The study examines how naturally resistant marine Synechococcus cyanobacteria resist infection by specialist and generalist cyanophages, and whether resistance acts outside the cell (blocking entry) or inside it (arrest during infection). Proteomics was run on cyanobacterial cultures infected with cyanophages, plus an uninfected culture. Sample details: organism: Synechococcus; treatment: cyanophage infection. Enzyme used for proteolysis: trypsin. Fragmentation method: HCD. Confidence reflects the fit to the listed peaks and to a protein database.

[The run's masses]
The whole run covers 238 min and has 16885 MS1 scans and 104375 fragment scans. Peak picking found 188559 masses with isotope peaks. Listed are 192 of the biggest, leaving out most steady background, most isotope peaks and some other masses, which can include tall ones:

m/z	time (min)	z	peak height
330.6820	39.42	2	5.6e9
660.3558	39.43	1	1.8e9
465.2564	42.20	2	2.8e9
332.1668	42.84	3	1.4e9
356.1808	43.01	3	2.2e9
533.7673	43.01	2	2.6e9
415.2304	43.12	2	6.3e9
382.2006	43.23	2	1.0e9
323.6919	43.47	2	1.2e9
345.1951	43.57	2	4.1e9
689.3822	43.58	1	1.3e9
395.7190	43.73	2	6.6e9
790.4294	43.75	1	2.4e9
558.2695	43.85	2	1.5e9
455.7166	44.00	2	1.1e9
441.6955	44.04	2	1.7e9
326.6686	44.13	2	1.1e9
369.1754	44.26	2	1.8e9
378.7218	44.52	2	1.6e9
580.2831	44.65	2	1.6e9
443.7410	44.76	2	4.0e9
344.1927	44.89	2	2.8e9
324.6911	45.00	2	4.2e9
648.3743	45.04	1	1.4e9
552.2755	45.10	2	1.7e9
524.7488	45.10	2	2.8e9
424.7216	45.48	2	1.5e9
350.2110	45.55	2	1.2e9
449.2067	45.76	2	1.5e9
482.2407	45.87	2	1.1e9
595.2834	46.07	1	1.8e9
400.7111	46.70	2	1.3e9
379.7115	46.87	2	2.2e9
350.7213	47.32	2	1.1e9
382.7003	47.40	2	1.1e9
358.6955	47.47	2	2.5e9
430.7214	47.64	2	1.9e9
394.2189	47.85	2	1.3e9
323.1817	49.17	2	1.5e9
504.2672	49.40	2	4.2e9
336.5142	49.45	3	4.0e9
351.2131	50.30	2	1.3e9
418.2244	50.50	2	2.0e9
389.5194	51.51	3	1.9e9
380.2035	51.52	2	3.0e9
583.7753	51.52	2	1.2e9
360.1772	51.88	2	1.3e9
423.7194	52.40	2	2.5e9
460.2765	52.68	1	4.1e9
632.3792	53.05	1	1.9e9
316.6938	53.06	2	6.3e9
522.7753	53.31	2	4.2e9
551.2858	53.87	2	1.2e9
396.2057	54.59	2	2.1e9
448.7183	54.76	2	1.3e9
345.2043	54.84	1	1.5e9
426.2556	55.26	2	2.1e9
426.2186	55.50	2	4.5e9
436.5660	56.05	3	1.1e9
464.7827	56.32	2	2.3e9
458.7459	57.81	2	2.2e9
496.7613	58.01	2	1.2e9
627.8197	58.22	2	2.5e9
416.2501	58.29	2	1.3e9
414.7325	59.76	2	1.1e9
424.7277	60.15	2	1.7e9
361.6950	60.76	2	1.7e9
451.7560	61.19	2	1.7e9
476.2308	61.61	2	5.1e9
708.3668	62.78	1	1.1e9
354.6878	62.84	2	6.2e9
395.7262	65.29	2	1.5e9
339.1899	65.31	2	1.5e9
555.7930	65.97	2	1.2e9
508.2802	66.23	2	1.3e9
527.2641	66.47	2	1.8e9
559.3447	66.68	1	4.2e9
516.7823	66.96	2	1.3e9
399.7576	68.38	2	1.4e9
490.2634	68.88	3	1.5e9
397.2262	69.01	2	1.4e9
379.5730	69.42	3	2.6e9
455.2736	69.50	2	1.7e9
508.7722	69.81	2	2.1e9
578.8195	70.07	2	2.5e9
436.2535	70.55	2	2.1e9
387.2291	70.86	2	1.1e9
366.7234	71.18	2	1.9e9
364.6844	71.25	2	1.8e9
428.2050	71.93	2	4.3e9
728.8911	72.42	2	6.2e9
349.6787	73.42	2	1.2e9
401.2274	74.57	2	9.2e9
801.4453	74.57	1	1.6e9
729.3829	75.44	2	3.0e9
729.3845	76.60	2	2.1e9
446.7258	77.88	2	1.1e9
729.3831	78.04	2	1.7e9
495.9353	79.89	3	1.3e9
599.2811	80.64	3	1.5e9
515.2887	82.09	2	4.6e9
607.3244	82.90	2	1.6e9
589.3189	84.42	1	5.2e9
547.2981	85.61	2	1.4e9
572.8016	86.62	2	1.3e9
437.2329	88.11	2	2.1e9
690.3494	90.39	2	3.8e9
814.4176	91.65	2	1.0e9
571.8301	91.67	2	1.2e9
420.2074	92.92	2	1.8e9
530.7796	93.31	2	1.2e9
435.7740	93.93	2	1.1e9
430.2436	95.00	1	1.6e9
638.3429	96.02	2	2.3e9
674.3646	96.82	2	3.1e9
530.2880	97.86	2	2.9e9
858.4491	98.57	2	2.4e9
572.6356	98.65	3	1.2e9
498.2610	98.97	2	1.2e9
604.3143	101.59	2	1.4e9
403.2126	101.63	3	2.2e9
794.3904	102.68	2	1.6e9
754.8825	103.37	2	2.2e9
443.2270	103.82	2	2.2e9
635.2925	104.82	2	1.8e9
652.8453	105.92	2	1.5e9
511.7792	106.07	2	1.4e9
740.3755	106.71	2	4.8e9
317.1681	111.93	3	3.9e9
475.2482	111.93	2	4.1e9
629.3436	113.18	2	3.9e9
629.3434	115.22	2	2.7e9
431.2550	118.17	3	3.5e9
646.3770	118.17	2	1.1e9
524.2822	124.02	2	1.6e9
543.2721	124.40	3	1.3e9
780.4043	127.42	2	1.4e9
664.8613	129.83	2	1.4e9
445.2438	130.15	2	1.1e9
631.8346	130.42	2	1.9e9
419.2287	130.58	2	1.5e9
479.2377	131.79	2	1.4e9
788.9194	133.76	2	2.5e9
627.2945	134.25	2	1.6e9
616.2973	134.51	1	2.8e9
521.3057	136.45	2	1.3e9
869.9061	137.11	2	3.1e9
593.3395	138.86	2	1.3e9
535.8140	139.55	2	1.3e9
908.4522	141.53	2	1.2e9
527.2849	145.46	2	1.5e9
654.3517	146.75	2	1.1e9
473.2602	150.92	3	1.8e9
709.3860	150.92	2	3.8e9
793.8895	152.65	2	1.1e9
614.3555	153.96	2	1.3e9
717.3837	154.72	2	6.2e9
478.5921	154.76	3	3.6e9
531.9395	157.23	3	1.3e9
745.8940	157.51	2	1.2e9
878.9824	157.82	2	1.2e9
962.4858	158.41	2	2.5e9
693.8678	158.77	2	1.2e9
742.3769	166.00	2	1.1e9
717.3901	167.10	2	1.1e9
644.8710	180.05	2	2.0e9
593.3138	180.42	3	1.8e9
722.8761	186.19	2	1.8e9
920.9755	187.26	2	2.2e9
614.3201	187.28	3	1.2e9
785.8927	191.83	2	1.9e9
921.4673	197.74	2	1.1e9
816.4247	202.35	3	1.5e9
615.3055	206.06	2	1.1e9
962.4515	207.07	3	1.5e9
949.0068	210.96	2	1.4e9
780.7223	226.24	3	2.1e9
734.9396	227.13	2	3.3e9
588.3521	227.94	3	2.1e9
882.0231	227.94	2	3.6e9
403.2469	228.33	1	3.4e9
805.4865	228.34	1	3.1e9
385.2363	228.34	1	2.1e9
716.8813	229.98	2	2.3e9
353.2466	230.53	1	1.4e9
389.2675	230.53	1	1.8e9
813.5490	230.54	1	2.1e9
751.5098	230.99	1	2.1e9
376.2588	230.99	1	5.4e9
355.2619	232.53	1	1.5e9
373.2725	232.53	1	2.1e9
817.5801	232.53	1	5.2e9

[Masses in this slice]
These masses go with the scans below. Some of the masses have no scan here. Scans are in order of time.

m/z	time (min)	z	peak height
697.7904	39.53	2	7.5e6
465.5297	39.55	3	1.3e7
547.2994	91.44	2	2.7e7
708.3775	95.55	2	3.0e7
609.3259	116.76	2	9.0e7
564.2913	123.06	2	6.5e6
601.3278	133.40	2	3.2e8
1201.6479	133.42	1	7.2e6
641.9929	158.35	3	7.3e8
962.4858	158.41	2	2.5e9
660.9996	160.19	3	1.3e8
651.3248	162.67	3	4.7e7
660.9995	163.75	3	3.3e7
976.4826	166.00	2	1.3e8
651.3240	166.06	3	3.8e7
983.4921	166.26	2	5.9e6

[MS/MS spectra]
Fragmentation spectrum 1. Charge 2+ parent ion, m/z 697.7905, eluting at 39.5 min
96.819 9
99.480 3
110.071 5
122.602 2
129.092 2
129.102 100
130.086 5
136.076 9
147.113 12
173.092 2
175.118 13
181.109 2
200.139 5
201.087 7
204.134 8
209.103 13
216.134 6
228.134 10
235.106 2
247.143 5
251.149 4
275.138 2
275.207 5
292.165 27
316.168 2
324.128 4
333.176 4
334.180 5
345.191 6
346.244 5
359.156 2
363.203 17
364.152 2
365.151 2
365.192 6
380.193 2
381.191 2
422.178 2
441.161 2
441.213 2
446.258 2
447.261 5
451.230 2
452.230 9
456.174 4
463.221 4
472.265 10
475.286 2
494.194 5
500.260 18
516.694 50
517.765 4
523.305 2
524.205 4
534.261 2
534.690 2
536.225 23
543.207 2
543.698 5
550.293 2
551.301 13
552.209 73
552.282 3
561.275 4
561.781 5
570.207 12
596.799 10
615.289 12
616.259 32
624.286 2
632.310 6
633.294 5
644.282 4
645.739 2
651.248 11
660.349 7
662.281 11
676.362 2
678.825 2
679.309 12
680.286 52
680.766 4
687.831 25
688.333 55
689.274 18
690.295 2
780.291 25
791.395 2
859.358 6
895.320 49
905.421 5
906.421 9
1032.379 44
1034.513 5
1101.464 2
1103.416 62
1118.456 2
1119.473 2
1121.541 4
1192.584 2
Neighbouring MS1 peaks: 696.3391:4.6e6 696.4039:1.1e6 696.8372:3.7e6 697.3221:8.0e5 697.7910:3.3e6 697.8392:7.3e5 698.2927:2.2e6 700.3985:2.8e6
Explained peaks: 552.21: y9++ | 1103.42: y9 | 516.69: y8++ | 895.32: y7 | 1032.38: y8 | 616.26: y10++ | 292.17: b2 | 780.29: y6 | 536.23: y4 | 500.26: b4 | 689.27: prec-NH3++ | 363.20: b3 | 175.12: y1 | 209.10: internal-AH | 615.29: b5 | 651.25: y5 | 472.27: a4 | 136.08: imm. Y | 345.19: b3-H2O | 859.36: b7 | 543.70: y9-NH3++ | 110.07: imm. H | 200.14: internal-KA | 324.13: internal-AHD | 275.14: b2-NH3 | 422.18: y3 | 364.15: b6-NH3++ | 181.11: internal-AH-CO | 543.21: y9-H2O++
Sequence: YKAHDEDNSC(cam)R
Confidence: 0.99

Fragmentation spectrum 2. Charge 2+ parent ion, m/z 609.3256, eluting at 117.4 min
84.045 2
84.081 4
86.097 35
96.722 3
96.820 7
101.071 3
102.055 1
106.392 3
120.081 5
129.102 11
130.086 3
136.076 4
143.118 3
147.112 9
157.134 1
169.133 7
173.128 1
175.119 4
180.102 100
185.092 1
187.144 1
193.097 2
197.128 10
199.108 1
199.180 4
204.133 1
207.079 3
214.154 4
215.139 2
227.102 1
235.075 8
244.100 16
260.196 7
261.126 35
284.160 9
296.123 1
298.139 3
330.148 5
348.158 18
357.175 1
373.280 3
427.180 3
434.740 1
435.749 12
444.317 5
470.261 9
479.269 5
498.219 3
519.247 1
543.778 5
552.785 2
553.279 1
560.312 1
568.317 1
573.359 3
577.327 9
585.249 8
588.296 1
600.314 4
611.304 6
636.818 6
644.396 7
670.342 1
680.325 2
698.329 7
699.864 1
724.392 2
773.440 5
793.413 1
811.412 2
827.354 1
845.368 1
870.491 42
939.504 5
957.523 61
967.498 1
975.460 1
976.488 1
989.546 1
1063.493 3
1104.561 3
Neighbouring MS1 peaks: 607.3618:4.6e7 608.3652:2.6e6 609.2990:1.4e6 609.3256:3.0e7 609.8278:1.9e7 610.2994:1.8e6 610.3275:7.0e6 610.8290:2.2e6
Explained peaks: 957.52: y9 | 870.49: y8 | 261.13: b2 | 86.10: imm. L/I | 348.16: b3 | 435.75: y8++ | 129.10: y1-H2O | 197.13: b2-CH4SO | 470.26: y9-H2O++ | 577.33: prec-CH4SO++ | 147.11: y1 | 284.16: b3-CH4SO | 235.08: internal-M(ox)S | 260.20: y2 | 644.40: y6 | 611.30: internal-PEAEAI | 444.32: y4 | 543.78: y10-H2O++ | 773.44: y7 | 939.50: y9-H2O | 330.15: b3-H2O | 479.27: y9++ | 84.08: imm. K-NH3 | 600.31: prec-H2O++ | 207.08: internal-M(ox)S-CO | 373.28: y3 | 498.22: internal-PEAEA | 573.36: y5 | 427.18: internal-PEAE | 298.14: internal-PEA | 130.09: y1-NH3 | 1104.56: y10 | 84.05: imm. E-H2O | 552.79: y10++ | 827.35: b8-H2O | 102.06: imm. E | 845.37: b8 | 227.10: internal-PE | 185.09: internal-SP | 199.11: internal-PE-CO
Sequence: LM(ox)SPEAEAILK
Confidence: 0.99

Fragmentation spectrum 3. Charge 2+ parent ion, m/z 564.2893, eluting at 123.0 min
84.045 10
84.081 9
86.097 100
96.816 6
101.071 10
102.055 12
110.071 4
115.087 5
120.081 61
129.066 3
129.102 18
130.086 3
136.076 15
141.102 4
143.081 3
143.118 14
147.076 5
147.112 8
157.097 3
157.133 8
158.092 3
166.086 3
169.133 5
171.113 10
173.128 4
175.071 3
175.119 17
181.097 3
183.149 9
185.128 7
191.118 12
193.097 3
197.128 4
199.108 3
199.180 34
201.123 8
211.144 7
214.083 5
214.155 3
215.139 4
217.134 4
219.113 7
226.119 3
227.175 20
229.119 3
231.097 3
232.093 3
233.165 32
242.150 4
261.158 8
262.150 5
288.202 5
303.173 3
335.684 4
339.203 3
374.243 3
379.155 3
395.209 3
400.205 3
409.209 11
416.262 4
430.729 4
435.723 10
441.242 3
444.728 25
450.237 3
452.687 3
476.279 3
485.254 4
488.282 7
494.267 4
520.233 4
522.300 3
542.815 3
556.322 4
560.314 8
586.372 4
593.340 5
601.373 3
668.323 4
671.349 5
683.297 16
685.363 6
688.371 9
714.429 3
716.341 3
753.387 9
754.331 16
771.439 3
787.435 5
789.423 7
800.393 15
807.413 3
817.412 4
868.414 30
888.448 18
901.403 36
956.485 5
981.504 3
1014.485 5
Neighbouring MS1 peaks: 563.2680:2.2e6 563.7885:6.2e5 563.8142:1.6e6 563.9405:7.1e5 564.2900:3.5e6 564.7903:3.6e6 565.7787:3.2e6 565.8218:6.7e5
Explained peaks: 86.10: imm. L/I | 120.08: imm. F | 901.40: y7 | 199.18: a2 | 227.18: b2 | 175.12: y1 | 683.30: y5 | 754.33: y6 | 136.08: imm. Y | 102.06: imm. E | 84.05: imm. E-H2O | 262.15: y2 | 1014.49: y8 | 520.23: y4 | 158.09: y1-NH3 | 374.24: b3
Sequence: ILFAYEESR
Confidence: 0.99

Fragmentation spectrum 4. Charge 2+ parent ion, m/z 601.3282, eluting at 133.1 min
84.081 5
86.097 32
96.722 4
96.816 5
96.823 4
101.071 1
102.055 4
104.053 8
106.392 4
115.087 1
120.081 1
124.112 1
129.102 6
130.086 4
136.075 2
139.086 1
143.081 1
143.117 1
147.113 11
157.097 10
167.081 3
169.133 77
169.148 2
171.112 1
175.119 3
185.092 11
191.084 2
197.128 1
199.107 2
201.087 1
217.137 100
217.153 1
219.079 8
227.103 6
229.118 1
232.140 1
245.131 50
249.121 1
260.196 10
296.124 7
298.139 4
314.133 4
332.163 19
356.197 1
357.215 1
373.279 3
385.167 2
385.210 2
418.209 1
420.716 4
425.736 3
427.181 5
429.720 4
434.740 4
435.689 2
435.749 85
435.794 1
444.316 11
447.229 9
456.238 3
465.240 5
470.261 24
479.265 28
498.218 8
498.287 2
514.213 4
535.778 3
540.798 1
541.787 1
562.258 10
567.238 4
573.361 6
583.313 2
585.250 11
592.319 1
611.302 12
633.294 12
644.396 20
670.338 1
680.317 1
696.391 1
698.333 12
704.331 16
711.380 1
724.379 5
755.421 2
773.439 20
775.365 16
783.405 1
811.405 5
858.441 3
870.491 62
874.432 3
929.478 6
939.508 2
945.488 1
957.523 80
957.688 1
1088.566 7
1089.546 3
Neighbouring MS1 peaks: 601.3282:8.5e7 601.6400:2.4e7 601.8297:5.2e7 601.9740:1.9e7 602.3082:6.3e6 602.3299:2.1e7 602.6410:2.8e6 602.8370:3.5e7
Against scan 2, the neutral mass is about 15.99 Da lighter. Recurring here: that scan's y4, y5, y6, y7, y8, y8++, y9 and y9++. Moved by the same mass: scan 2's b2 to 245.13, b3 to 332.16, y10 to 1088.57.
Explained peaks: 217.14: a2 | 435.75: y8++ | 957.52: y9 | 870.49: y8 | 245.13: b2 | 86.10: imm. L/I | 479.27: y9++ | 470.26: y9-H2O++ | 773.44: y7 | 644.40: y6 | 332.16: b3 | 611.30: internal-PEAEAI | 147.11: y1 | 185.09: internal-SP | 444.32: y4 | 260.20: y2 | 157.10: internal-SP-CO | 498.22: internal-PEAEA | 104.05: imm. M | 219.08: internal-MS | 1088.57: y10 | 296.12: internal-SPE-H2O | 129.10: y1-H2O | 227.10: internal-PE | 573.36: y5 | 427.18: internal-PEAE | 84.08: imm. K-NH3 | 314.13: internal-SPE | 298.14: internal-PEA | 102.06: imm. E | 130.09: y1-NH3 | 535.78: y10-H2O++ | 373.28: y3 | 167.08: internal-SP-H2O | 385.21: internal-AEAI | 755.42: y7-H2O | 939.51: y9-H2O | 191.08: internal-MS-CO | 199.11: internal-PE-CO | 201.09: internal-EA | 592.32: prec-H2O++
Sequence: LMSPEAEAILK
Confidence: 0.99

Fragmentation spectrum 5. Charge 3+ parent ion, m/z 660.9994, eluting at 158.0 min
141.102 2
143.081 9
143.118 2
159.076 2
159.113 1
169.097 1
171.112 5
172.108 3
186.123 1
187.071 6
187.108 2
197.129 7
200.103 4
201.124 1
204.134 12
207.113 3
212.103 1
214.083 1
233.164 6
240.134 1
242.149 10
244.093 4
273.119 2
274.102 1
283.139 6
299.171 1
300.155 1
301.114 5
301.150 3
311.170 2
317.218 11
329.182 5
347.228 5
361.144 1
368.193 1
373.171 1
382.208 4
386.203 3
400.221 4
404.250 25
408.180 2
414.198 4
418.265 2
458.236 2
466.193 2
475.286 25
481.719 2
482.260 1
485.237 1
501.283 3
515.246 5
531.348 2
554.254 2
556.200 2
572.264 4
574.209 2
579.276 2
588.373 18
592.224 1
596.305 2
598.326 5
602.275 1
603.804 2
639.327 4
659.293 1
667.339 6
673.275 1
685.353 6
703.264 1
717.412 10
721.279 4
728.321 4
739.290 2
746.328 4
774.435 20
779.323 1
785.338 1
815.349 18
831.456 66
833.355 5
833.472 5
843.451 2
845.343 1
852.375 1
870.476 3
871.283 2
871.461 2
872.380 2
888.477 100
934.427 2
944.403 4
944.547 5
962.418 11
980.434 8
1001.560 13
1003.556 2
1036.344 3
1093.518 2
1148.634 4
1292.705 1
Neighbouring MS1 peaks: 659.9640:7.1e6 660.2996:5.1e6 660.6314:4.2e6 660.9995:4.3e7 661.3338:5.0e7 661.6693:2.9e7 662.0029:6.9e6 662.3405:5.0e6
Explained peaks: none made
Sequence: unknown

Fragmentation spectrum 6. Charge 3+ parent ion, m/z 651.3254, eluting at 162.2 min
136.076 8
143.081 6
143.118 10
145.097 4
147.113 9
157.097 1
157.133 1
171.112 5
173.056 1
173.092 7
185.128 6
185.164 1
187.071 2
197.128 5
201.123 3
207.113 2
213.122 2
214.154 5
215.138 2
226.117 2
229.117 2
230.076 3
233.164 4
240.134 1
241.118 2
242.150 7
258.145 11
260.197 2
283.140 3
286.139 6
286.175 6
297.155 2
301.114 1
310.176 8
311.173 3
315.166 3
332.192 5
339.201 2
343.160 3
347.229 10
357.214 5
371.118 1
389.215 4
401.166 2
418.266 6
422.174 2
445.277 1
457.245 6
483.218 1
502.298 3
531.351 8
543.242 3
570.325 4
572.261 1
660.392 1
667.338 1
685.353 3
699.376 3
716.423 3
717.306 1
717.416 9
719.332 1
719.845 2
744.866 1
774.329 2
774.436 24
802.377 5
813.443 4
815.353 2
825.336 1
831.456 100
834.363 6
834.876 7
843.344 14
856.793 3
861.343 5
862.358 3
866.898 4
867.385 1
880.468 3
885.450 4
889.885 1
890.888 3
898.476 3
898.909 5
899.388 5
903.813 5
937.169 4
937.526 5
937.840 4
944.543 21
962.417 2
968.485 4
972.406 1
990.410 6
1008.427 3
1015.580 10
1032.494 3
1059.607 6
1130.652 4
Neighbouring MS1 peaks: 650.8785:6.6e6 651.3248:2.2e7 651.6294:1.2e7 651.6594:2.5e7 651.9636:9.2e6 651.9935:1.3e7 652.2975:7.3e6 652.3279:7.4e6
Explained peaks: 831.46: y9 | 774.44: y8 | 944.54: y10 | 843.34: b10-H2O | 347.23: y3 | 143.12: internal-AV-CO | 147.11: y1 | 717.42: y7 | 531.35: y5 | 242.15: b3 | 185.13: internal-LA | 143.08: b2 | 990.41: b11-H2O | 418.27: y4 | 286.14: internal-AVS(fo) | 214.15: a3 | 171.11: internal-AV | 813.44: y9-H2O | 201.12: y4-NH3++ | 543.24: b6 | 1008.43: b11 | 187.07: internal-S(fo)A | 260.20: y2 | 401.17: internal-VS(fo)AD | 774.33: b9 | 157.13: internal-LA-CO | 717.31: b8 | 301.11: internal-GGGE | 660.39: y6
Sequence: AAVS(fo)ADSSGSFIGGGELASLK
Confidence: 0.40
Competing matches: AAVSADS(fo)SGSFIGGGELASLK [0.20]; AAVSADSS(fo)GSFIGGGELASLK [0.20]

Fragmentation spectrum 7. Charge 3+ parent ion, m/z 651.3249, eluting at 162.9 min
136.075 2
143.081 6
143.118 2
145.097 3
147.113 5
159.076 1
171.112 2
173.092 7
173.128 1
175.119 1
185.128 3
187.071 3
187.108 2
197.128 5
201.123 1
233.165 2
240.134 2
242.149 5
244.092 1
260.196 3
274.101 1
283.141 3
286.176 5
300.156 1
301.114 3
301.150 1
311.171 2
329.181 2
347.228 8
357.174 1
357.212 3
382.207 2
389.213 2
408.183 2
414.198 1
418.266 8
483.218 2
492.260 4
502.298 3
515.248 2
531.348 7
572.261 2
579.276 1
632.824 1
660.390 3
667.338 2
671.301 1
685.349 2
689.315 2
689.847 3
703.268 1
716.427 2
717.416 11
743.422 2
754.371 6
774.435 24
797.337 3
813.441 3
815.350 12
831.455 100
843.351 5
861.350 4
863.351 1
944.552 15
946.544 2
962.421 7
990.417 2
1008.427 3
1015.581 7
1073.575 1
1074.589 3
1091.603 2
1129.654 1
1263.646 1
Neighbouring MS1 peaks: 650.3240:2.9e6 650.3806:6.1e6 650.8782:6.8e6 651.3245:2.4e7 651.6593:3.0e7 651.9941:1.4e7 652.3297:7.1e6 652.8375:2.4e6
Explained peaks: none made
Sequence: unassigned

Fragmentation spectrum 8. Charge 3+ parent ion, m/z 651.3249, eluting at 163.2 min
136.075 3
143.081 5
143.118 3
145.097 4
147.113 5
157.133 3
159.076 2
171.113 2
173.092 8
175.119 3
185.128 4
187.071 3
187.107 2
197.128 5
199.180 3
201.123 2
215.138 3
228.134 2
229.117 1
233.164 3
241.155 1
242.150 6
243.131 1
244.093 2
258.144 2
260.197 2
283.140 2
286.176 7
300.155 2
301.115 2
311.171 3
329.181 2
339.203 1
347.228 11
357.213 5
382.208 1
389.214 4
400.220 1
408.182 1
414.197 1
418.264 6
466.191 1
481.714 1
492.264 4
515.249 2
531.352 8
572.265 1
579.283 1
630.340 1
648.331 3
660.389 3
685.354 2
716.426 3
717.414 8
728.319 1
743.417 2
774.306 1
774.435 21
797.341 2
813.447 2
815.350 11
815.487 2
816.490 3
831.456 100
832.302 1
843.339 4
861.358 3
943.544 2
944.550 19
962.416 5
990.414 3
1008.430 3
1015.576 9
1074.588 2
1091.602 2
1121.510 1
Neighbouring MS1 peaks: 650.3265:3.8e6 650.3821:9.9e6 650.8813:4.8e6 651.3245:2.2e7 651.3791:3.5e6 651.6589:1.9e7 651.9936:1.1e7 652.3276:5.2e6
Explained peaks: 831.46: y9 | 774.44: y8 | 944.55: y10 | 347.23: y3 | 531.35: y5 | 717.41: y7 | 418.26: y4 | 242.15: b3 | 147.11: y1 | 143.08: b2 | 843.34: b10-H2O | 185.13: internal-LA | 187.07: internal-AD | 861.36: b10 | 990.41: b11-H2O | 311.17: b4-H2O | 1008.43: b11 | 660.39: y6 | 143.12: internal-AV-CO | 157.13: internal-LA-CO | 258.14: internal-AVS | 329.18: b4 | 813.45: y9-H2O | 301.12: internal-GGGE | 171.11: internal-AV | 1074.59: y11-NH3 | 1091.60: y11 | 201.12: y4-NH3++ | 187.11: internal-VS | 300.16: internal-GEL | 515.25: b6 | 159.08: internal-SA | 260.20: y2 | 244.09: internal-GGE | 228.13: internal-IGG | 728.32: b9-H2O | 400.22: b5 | 382.21: b5-H2O | 1121.51: b12
Sequence: AAVSADSSGS(fo)FIGGGELASLK
Confidence: 0.65
Competing matches: AAVSADS(fo)SGSFIGGGELASLK [0.10]; AAVSADSS(fo)GSFIGGGELASLK [0.10]

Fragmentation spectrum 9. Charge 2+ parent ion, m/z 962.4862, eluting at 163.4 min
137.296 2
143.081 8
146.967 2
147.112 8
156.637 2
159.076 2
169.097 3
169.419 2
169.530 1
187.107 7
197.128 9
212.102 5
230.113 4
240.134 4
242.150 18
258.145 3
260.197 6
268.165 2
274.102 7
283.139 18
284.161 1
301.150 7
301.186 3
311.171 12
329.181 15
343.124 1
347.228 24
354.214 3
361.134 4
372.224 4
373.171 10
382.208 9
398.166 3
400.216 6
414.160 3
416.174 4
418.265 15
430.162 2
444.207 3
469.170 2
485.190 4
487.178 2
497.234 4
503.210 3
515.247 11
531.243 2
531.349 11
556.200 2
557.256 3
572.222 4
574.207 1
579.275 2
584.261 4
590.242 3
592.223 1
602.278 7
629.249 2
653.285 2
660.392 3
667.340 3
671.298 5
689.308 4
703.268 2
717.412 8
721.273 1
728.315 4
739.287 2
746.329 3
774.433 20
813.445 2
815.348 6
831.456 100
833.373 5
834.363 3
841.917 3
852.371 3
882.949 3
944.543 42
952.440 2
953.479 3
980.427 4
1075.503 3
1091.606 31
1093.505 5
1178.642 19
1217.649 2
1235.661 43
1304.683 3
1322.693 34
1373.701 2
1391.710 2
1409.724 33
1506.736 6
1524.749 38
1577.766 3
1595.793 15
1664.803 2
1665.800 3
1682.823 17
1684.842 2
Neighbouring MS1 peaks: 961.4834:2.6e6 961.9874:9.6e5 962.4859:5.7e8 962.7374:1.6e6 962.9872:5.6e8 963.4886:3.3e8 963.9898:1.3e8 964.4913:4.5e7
Explained peaks: 831.46: y9 | 1235.66: y13 | 944.54: y10 | 1524.75: y16 | 1322.69: y14 | 1409.72: y15 | 1091.61: y11 | 347.23: y3 | 774.43: y8 | 1178.64: y12 | 242.15: b3 | 1682.82: y18 | 1595.79: y17 | 329.18: b4 | 418.27: y4 | 311.17: b4-H2O | 531.35: y5 | 515.25: b6 | 373.17: internal-VSAD | 382.21: b5-H2O | 717.41: y7 | 147.11: y1 | 143.08: b2 | 187.11: internal-VS | 274.10: internal-SAD | 602.28: b7 | 260.20: y2 | 815.35: b10-H2O | 400.22: b5 | 671.30: b8-H2O | 1093.51: b12 | 689.31: b8 | 497.23: b6-H2O | 584.26: b7-H2O | 980.43: b11 | 240.13: internal-AVS-H2O | 728.32: b9-H2O | 361.13: internal-SADS | 372.22: a5 | 1075.50: b12-H2O | 660.39: y6 | 258.15: internal-AVS | 841.92: y18++ | 301.19: a4 | 169.10: internal-VS-H2O | 746.33: b9 | 1665.80: y18-NH3 | 1304.68: y14-H2O | 953.48: prec-H2O++ | 159.08: internal-SA | 1391.71: y15-H2O | 813.45: y9-H2O | 1217.65: y13-H2O | 952.44: a11
Sequence: AAVSADSSGSFIGGGELASLK
Confidence: 0.99

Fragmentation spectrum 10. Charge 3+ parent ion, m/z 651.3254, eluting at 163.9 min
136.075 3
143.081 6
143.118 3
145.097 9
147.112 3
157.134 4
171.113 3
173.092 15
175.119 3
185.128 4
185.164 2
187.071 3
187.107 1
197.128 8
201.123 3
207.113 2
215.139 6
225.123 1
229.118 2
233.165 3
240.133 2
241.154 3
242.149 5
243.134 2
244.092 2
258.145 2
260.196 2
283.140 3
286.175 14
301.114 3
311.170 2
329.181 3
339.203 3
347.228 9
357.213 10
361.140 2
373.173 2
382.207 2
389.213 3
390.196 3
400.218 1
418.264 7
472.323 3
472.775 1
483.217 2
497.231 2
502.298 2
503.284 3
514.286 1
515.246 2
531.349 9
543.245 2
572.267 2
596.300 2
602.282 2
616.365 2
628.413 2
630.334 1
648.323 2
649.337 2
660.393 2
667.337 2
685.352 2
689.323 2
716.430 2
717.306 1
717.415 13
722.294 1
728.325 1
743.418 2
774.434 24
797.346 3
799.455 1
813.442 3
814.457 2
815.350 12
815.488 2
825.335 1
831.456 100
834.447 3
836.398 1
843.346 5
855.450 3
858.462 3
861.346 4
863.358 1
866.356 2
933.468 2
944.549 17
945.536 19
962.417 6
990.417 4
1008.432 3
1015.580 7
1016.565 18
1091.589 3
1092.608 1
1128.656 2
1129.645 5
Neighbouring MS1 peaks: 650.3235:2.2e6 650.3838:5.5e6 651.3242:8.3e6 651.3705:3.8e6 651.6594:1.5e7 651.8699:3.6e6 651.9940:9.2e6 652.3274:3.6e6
Explained peaks: none made
Sequence: unidentified

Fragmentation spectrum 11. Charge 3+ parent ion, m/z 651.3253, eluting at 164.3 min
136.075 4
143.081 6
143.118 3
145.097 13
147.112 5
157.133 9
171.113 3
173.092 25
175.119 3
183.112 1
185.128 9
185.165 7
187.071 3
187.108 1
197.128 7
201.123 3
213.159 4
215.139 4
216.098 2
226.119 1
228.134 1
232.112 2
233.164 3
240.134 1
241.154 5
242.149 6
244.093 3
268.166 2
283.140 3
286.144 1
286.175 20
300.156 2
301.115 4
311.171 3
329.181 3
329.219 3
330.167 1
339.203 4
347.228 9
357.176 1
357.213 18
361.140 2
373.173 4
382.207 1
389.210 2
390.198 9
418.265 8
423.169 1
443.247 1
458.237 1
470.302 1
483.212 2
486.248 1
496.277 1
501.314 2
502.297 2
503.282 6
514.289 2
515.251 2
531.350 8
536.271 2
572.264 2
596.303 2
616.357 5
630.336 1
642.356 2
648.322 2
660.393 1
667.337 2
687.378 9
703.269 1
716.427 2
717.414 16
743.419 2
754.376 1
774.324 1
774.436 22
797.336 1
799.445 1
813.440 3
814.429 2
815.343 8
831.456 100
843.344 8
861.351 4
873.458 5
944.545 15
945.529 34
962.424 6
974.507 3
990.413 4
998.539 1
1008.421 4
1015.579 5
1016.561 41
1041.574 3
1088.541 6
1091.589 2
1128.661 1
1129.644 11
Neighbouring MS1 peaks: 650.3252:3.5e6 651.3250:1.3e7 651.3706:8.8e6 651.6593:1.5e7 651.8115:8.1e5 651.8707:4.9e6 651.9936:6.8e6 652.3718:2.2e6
Explained peaks: 831.46: y9 | 774.44: y8 | 717.41: y7 | 944.55: y10 | 347.23: y3 | 843.34: b10-H2O | 531.35: y5 | 418.27: y4 | 143.08: b2 | 242.15: b3 | 147.11: y1 | 861.35: b10 | 990.41: b11-H2O | 301.12: internal-GGGE | 1008.42: b11 | 373.17: internal-VSAD | 329.18: b4 | 311.17: b4-H2O | 329.22: y3-H2O | 201.12: y4-NH3++ | 813.44: y9-H2O | 244.09: internal-GGE | 814.43: y9-NH3 | 515.25: b6 | 300.16: internal-GEL | 357.18: internal-GGEL | 228.13: internal-IGG | 774.32: b9 | 382.21: b5-H2O | 660.39: y6
Sequence: AAVSADS(fo)SGSFIGGGELASLK
Confidence: 0.40
Competing matches: AAVSADSS(fo)GSFIGGGELASLK [0.40]; AAVSADSSGS(fo)FIGGGELASLK [0.05]

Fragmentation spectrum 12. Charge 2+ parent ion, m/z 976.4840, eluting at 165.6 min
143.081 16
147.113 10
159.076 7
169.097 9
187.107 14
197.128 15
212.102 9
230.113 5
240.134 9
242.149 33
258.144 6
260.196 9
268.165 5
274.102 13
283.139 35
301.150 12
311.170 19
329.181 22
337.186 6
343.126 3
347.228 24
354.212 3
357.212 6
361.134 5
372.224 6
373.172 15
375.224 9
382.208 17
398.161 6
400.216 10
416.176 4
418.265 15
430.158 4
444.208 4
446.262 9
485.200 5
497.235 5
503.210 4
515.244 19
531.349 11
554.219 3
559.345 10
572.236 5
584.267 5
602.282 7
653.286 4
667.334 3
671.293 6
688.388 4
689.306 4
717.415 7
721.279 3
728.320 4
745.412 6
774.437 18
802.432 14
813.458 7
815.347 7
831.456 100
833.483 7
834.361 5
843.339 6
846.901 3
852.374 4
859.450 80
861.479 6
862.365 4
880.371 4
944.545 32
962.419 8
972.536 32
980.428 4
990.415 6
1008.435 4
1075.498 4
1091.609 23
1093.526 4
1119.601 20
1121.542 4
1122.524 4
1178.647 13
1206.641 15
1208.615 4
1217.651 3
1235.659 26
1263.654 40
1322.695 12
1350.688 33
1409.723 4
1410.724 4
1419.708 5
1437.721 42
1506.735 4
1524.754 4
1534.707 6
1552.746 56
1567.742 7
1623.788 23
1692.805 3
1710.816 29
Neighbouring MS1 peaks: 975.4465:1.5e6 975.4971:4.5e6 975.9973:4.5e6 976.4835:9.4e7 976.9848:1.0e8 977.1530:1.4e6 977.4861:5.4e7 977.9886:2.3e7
Compared with scan 9, this peptide measures about 28.00 Da heavier. Recurring here: that scan's b5, b6, b7, b8, b11, b12, y1 and y2. Moved by the same mass: scan 9's y3 to 375.22, y4 to 446.26, y5 to 559.35, y6 to 688.39, y7 to 745.41.
Explained peaks: 859.45: y9 | 1552.75: y16 | 1437.72: y15 | 1263.65: y13 | 242.15: b3 | 1350.69: y14 | 972.54: y10 | 1710.82: y18 | 1623.79: y17 | 329.18: b4 | 1119.60: y11 | 311.17: b4-H2O | 515.24: b6 | 382.21: b5-H2O | 143.08: b2 | 373.17: internal-VSAD | 1206.64: y12 | 187.11: internal-VS | 802.43: y8 | 274.10: internal-SAD | 400.22: b5 | 559.35: y5 | 147.11: y1 | 446.26: y4 | 240.13: internal-AVS-H2O | 169.10: internal-VS-H2O | 260.20: y2 | 375.22: y3 | 962.42: b11-H2O | 815.35: b10-H2O | 602.28: b7 | 159.08: internal-SA | 372.22: a5 | 671.29: b8-H2O | 745.41: y7 | 357.21: y3-H2O | 258.14: internal-AVS | 497.24: b6-H2O | 361.13: internal-SADS | 1419.71: y15-H2O | 584.27: b7-H2O | 980.43: b11 | 1093.53: b12 | 728.32: b9-H2O | 688.39: y6 | 1075.50: b12-H2O | 689.31: b8 | 846.90: y18-H2O++ | 1692.81: y18-H2O | 667.33: y14-NH3++
Sequence: AAVSADSSGSFIGGGELAS(fo)LK
Confidence: 0.80

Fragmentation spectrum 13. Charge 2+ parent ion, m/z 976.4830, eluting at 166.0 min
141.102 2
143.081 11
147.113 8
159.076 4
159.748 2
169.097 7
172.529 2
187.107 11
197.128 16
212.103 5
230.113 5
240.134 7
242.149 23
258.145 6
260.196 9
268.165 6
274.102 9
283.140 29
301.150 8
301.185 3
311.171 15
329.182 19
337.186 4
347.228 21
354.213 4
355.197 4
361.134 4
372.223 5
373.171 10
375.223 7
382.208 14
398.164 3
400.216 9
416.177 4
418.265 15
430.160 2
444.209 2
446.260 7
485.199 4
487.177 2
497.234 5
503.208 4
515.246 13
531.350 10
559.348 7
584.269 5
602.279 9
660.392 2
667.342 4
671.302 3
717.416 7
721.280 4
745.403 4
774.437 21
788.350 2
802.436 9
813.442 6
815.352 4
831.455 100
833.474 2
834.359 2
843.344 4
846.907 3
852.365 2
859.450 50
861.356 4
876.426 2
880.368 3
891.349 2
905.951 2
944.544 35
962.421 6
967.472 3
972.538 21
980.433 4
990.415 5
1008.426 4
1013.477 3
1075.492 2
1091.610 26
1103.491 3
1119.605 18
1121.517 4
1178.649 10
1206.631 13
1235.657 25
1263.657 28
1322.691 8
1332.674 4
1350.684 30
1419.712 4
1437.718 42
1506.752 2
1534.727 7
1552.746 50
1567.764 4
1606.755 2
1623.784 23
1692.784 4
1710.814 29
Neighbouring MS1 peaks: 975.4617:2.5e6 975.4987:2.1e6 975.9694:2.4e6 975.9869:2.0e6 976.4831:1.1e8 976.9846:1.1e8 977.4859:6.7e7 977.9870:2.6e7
Relative to scan 9, the neutral mass is about 27.99 Da heavier. The peaks in common include that scan's y4, y5, y6, y7, y8, y9, y10 and y11. Moved by the same mass: scan 9's b11 to 1008.43, b12 to 1121.52, y12 to 1206.63, y13 to 1263.66, y14 to 1350.68.
Explained peaks: 831.46: y9 | 1552.75: y16 | 1437.72: y15 | 944.54: y10 | 1350.68: y14 | 1710.81: y18 | 1263.66: y13 | 1091.61: y11 | 1623.78: y17 | 242.15: b3 | 774.44: y8 | 347.23: y3 | 329.18: b4 | 418.27: y4 | 311.17: b4-H2O | 382.21: b5-H2O | 515.25: b6 | 1206.63: y12 | 143.08: b2 | 187.11: internal-VS | 373.17: internal-VSAD | 531.35: y5 | 274.10: internal-SAD | 400.22: b5 | 260.20: y2 | 602.28: b7 | 147.11: y1 | 240.13: internal-AVS-H2O | 169.10: internal-VS-H2O | 717.42: y7 | 258.15: internal-AVS | 813.44: y9-H2O | 990.42: b11-H2O | 584.27: b7-H2O | 372.22: a5 | 497.23: b6-H2O | 1008.43: b11 | 861.36: b10 | 843.34: b10-H2O | 1692.78: b19 | 980.43: a11 | 1121.52: b12 | 361.13: internal-SADS | 1419.71: y15-H2O | 159.08: internal-SA | 1332.67: y14-H2O | 671.30: b8-H2O | 846.91: y18-H2O++ | 967.47: prec-H2O++ | 1103.49: b12-H2O | 301.19: a4 | 660.39: y6 | 1606.76: y17-NH3
Sequence: AAVSADSSGS(fo)FIGGGELASLK
Confidence: 0.85

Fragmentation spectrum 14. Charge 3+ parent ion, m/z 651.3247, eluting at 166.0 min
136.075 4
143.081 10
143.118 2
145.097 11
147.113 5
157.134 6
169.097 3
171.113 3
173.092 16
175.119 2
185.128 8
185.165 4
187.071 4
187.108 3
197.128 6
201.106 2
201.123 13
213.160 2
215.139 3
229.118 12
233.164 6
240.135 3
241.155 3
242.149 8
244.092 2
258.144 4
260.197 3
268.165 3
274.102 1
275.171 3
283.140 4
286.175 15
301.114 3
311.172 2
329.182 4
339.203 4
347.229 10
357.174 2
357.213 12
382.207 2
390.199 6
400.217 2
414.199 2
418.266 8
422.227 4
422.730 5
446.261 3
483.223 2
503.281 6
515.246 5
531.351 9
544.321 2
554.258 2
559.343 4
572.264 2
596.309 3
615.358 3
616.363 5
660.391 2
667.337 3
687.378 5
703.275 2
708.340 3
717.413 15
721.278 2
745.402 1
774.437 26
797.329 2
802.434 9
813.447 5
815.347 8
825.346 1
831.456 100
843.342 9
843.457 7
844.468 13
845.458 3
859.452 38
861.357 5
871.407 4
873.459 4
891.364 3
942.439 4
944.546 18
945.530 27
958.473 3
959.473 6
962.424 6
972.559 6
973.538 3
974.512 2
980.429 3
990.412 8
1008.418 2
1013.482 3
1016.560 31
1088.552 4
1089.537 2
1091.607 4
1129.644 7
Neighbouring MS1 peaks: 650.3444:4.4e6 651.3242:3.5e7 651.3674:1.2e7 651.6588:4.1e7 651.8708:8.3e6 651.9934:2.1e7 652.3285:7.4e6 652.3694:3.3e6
Explained peaks: 831.46: y9 | 774.44: y8 | 944.55: y10 | 717.41: y7 | 201.12: y4-NH3++ | 347.23: y3 | 143.08: b2 | 843.34: b10-H2O | 531.35: y5 | 418.27: y4 | 990.41: b11-H2O | 242.15: b3 | 147.11: y1 | 515.25: b6 | 861.36: b10 | 813.45: y9-H2O | 329.18: b4 | 258.14: internal-AVS | 1091.61: y11 | 980.43: a11 | 301.11: internal-GGGE | 240.14: internal-AVS-H2O | 667.34: y14-NH3++ | 260.20: y2 | 357.17: internal-GGEL | 311.17: b4-H2O | 1008.42: b11 | 660.39: y6 | 382.21: b5-H2O | 400.22: b5 | 244.09: internal-GGE | 274.10: internal-SAD
Sequence: AAVSADSS(fo)GSFIGGGELASLK
Confidence: 0.30
Competing matches: AAVSADS(fo)SGSFIGGGELASLK [0.30]; AAVSADSSGS(fo)FIGGGELASLK [0.30]

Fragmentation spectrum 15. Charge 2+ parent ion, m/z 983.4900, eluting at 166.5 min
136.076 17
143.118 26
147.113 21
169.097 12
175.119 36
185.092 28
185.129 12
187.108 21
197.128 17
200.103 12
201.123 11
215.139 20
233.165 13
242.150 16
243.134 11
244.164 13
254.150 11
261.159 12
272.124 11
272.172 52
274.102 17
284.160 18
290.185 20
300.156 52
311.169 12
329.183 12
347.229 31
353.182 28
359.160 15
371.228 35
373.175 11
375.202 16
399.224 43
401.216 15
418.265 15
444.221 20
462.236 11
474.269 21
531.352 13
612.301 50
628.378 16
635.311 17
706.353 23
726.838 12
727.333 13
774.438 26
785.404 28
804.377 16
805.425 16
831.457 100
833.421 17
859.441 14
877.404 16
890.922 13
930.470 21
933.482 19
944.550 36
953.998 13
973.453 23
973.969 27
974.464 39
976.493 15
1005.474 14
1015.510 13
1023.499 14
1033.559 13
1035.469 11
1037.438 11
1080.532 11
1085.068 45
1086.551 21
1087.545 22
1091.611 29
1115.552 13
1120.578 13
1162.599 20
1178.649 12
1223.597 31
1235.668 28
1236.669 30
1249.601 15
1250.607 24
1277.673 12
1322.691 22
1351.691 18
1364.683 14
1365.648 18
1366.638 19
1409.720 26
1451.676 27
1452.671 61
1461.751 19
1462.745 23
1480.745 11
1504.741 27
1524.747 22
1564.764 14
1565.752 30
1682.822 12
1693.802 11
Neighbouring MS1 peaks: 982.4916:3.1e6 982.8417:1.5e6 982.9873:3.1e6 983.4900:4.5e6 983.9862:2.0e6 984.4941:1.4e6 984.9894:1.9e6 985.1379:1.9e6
Relative to scan 9, this peptide measures about 42.01 Da heavier. Shared peaks include that scan's y10, y11, y12, y13, y14, y15, y16 and y18. Shifted by that mass: scan 9's b2 to 185.09, b3 to 284.16.
Explained peaks: 831.46: y9 | 300.16: internal-GEL | 944.55: y10 | 347.23: y3 | 1236.67: y13 isotope | 1091.61: y11 | 1235.67: y13 | 353.18: b4-H2O | 185.09: b2 | 774.44: y8 | 1409.72: y15 | 1524.75: y16 | 1322.69: y14 | 147.11: y1 | 284.16: b3 | 274.10: internal-SAD | 375.20: internal-FIGG | 418.27: y4 | 531.35: y5 | 329.18: internal-AVSA | 1682.82: y18 | 1178.65: y12 | 373.18: internal-VSAD
Sequence: (ac)-AAVSADSSGSFIGGGELASLK
Confidence: 0.80

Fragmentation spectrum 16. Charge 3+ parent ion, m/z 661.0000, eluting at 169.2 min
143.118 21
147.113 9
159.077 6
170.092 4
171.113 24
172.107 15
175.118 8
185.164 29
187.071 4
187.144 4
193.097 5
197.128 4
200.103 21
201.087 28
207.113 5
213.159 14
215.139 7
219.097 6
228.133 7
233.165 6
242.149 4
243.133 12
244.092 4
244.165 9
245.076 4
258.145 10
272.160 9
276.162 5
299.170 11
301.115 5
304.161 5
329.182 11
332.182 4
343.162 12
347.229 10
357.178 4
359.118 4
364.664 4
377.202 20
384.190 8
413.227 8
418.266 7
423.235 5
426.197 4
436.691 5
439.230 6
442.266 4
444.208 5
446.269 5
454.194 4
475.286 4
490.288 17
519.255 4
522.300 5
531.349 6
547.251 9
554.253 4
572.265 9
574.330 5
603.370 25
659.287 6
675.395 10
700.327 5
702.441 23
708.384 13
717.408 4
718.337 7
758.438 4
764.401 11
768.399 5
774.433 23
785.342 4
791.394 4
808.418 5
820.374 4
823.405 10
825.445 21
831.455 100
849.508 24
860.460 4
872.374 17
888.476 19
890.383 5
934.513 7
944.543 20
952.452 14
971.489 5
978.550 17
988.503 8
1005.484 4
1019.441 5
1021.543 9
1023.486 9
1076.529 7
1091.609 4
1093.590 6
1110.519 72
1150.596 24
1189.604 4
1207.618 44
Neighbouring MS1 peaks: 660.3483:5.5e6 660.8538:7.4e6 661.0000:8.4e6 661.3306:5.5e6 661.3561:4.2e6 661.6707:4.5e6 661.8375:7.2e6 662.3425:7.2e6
Compared with scan 9, this peptide measures about 57.02 Da heavier. Recurring here: scan 9's y3, y4, y5, y7, y8, y9, y10 and y11. Moved by the same mass: that scan's b2 to 200.10, b3 to 299.17, b6 to 572.27.
Explained peaks: 831.46: y9 | 774.43: y8 | 200.10: b2 | 944.54: y10 | 872.37: b10-H2O | 172.11: a2 | 299.17: b3 | 329.18: internal-AVSA | 258.15: internal-AVS | 347.23: y3 | 572.27: b6 | 147.11: y1 | 272.16: internal-LAS | 418.27: y4 | 228.13: internal-IGG | 531.35: y5 | 439.23: b5-H2O | 1019.44: b11-H2O | 301.12: internal-GGGE | 890.38: b10 | 717.41: y7 | 244.09: internal-GGE | 1091.61: y11 | 554.25: b6-H2O | 785.34: b9-H2O | 357.18: internal-GGEL
Sequence: (cam)-AAVSADSSGSFIGGGELASLK
Confidence: 0.90

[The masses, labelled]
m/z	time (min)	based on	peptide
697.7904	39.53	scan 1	YKAHDEDNSC(cam)R
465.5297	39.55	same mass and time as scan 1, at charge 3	YKAHDEDNSC(cam)R
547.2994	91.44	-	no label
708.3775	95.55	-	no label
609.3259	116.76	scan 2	LM(ox)SPEAEAILK
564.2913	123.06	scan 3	ILFAYEESR
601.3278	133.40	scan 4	LMSPEAEAILK
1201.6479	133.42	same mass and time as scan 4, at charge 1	LMSPEAEAILK
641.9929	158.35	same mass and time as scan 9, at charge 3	AAVSADSSGSFIGGGELASLK
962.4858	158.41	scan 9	AAVSADSSGSFIGGGELASLK
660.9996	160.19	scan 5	no label
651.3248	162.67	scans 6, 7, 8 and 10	AAVSADSSGS(fo)FIGGGELASLK (site uncertain)
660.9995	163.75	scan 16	(cam)-AAVSADSSGSFIGGGELASLK
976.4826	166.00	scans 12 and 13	AAVSADSSGS(fo)FIGGGELASLK
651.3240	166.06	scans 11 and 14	AAVSADS(fo)SGSFIGGGELASLK (site uncertain)
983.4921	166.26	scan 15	(ac)-AAVSADSSGSFIGGGELASLK (uncertain)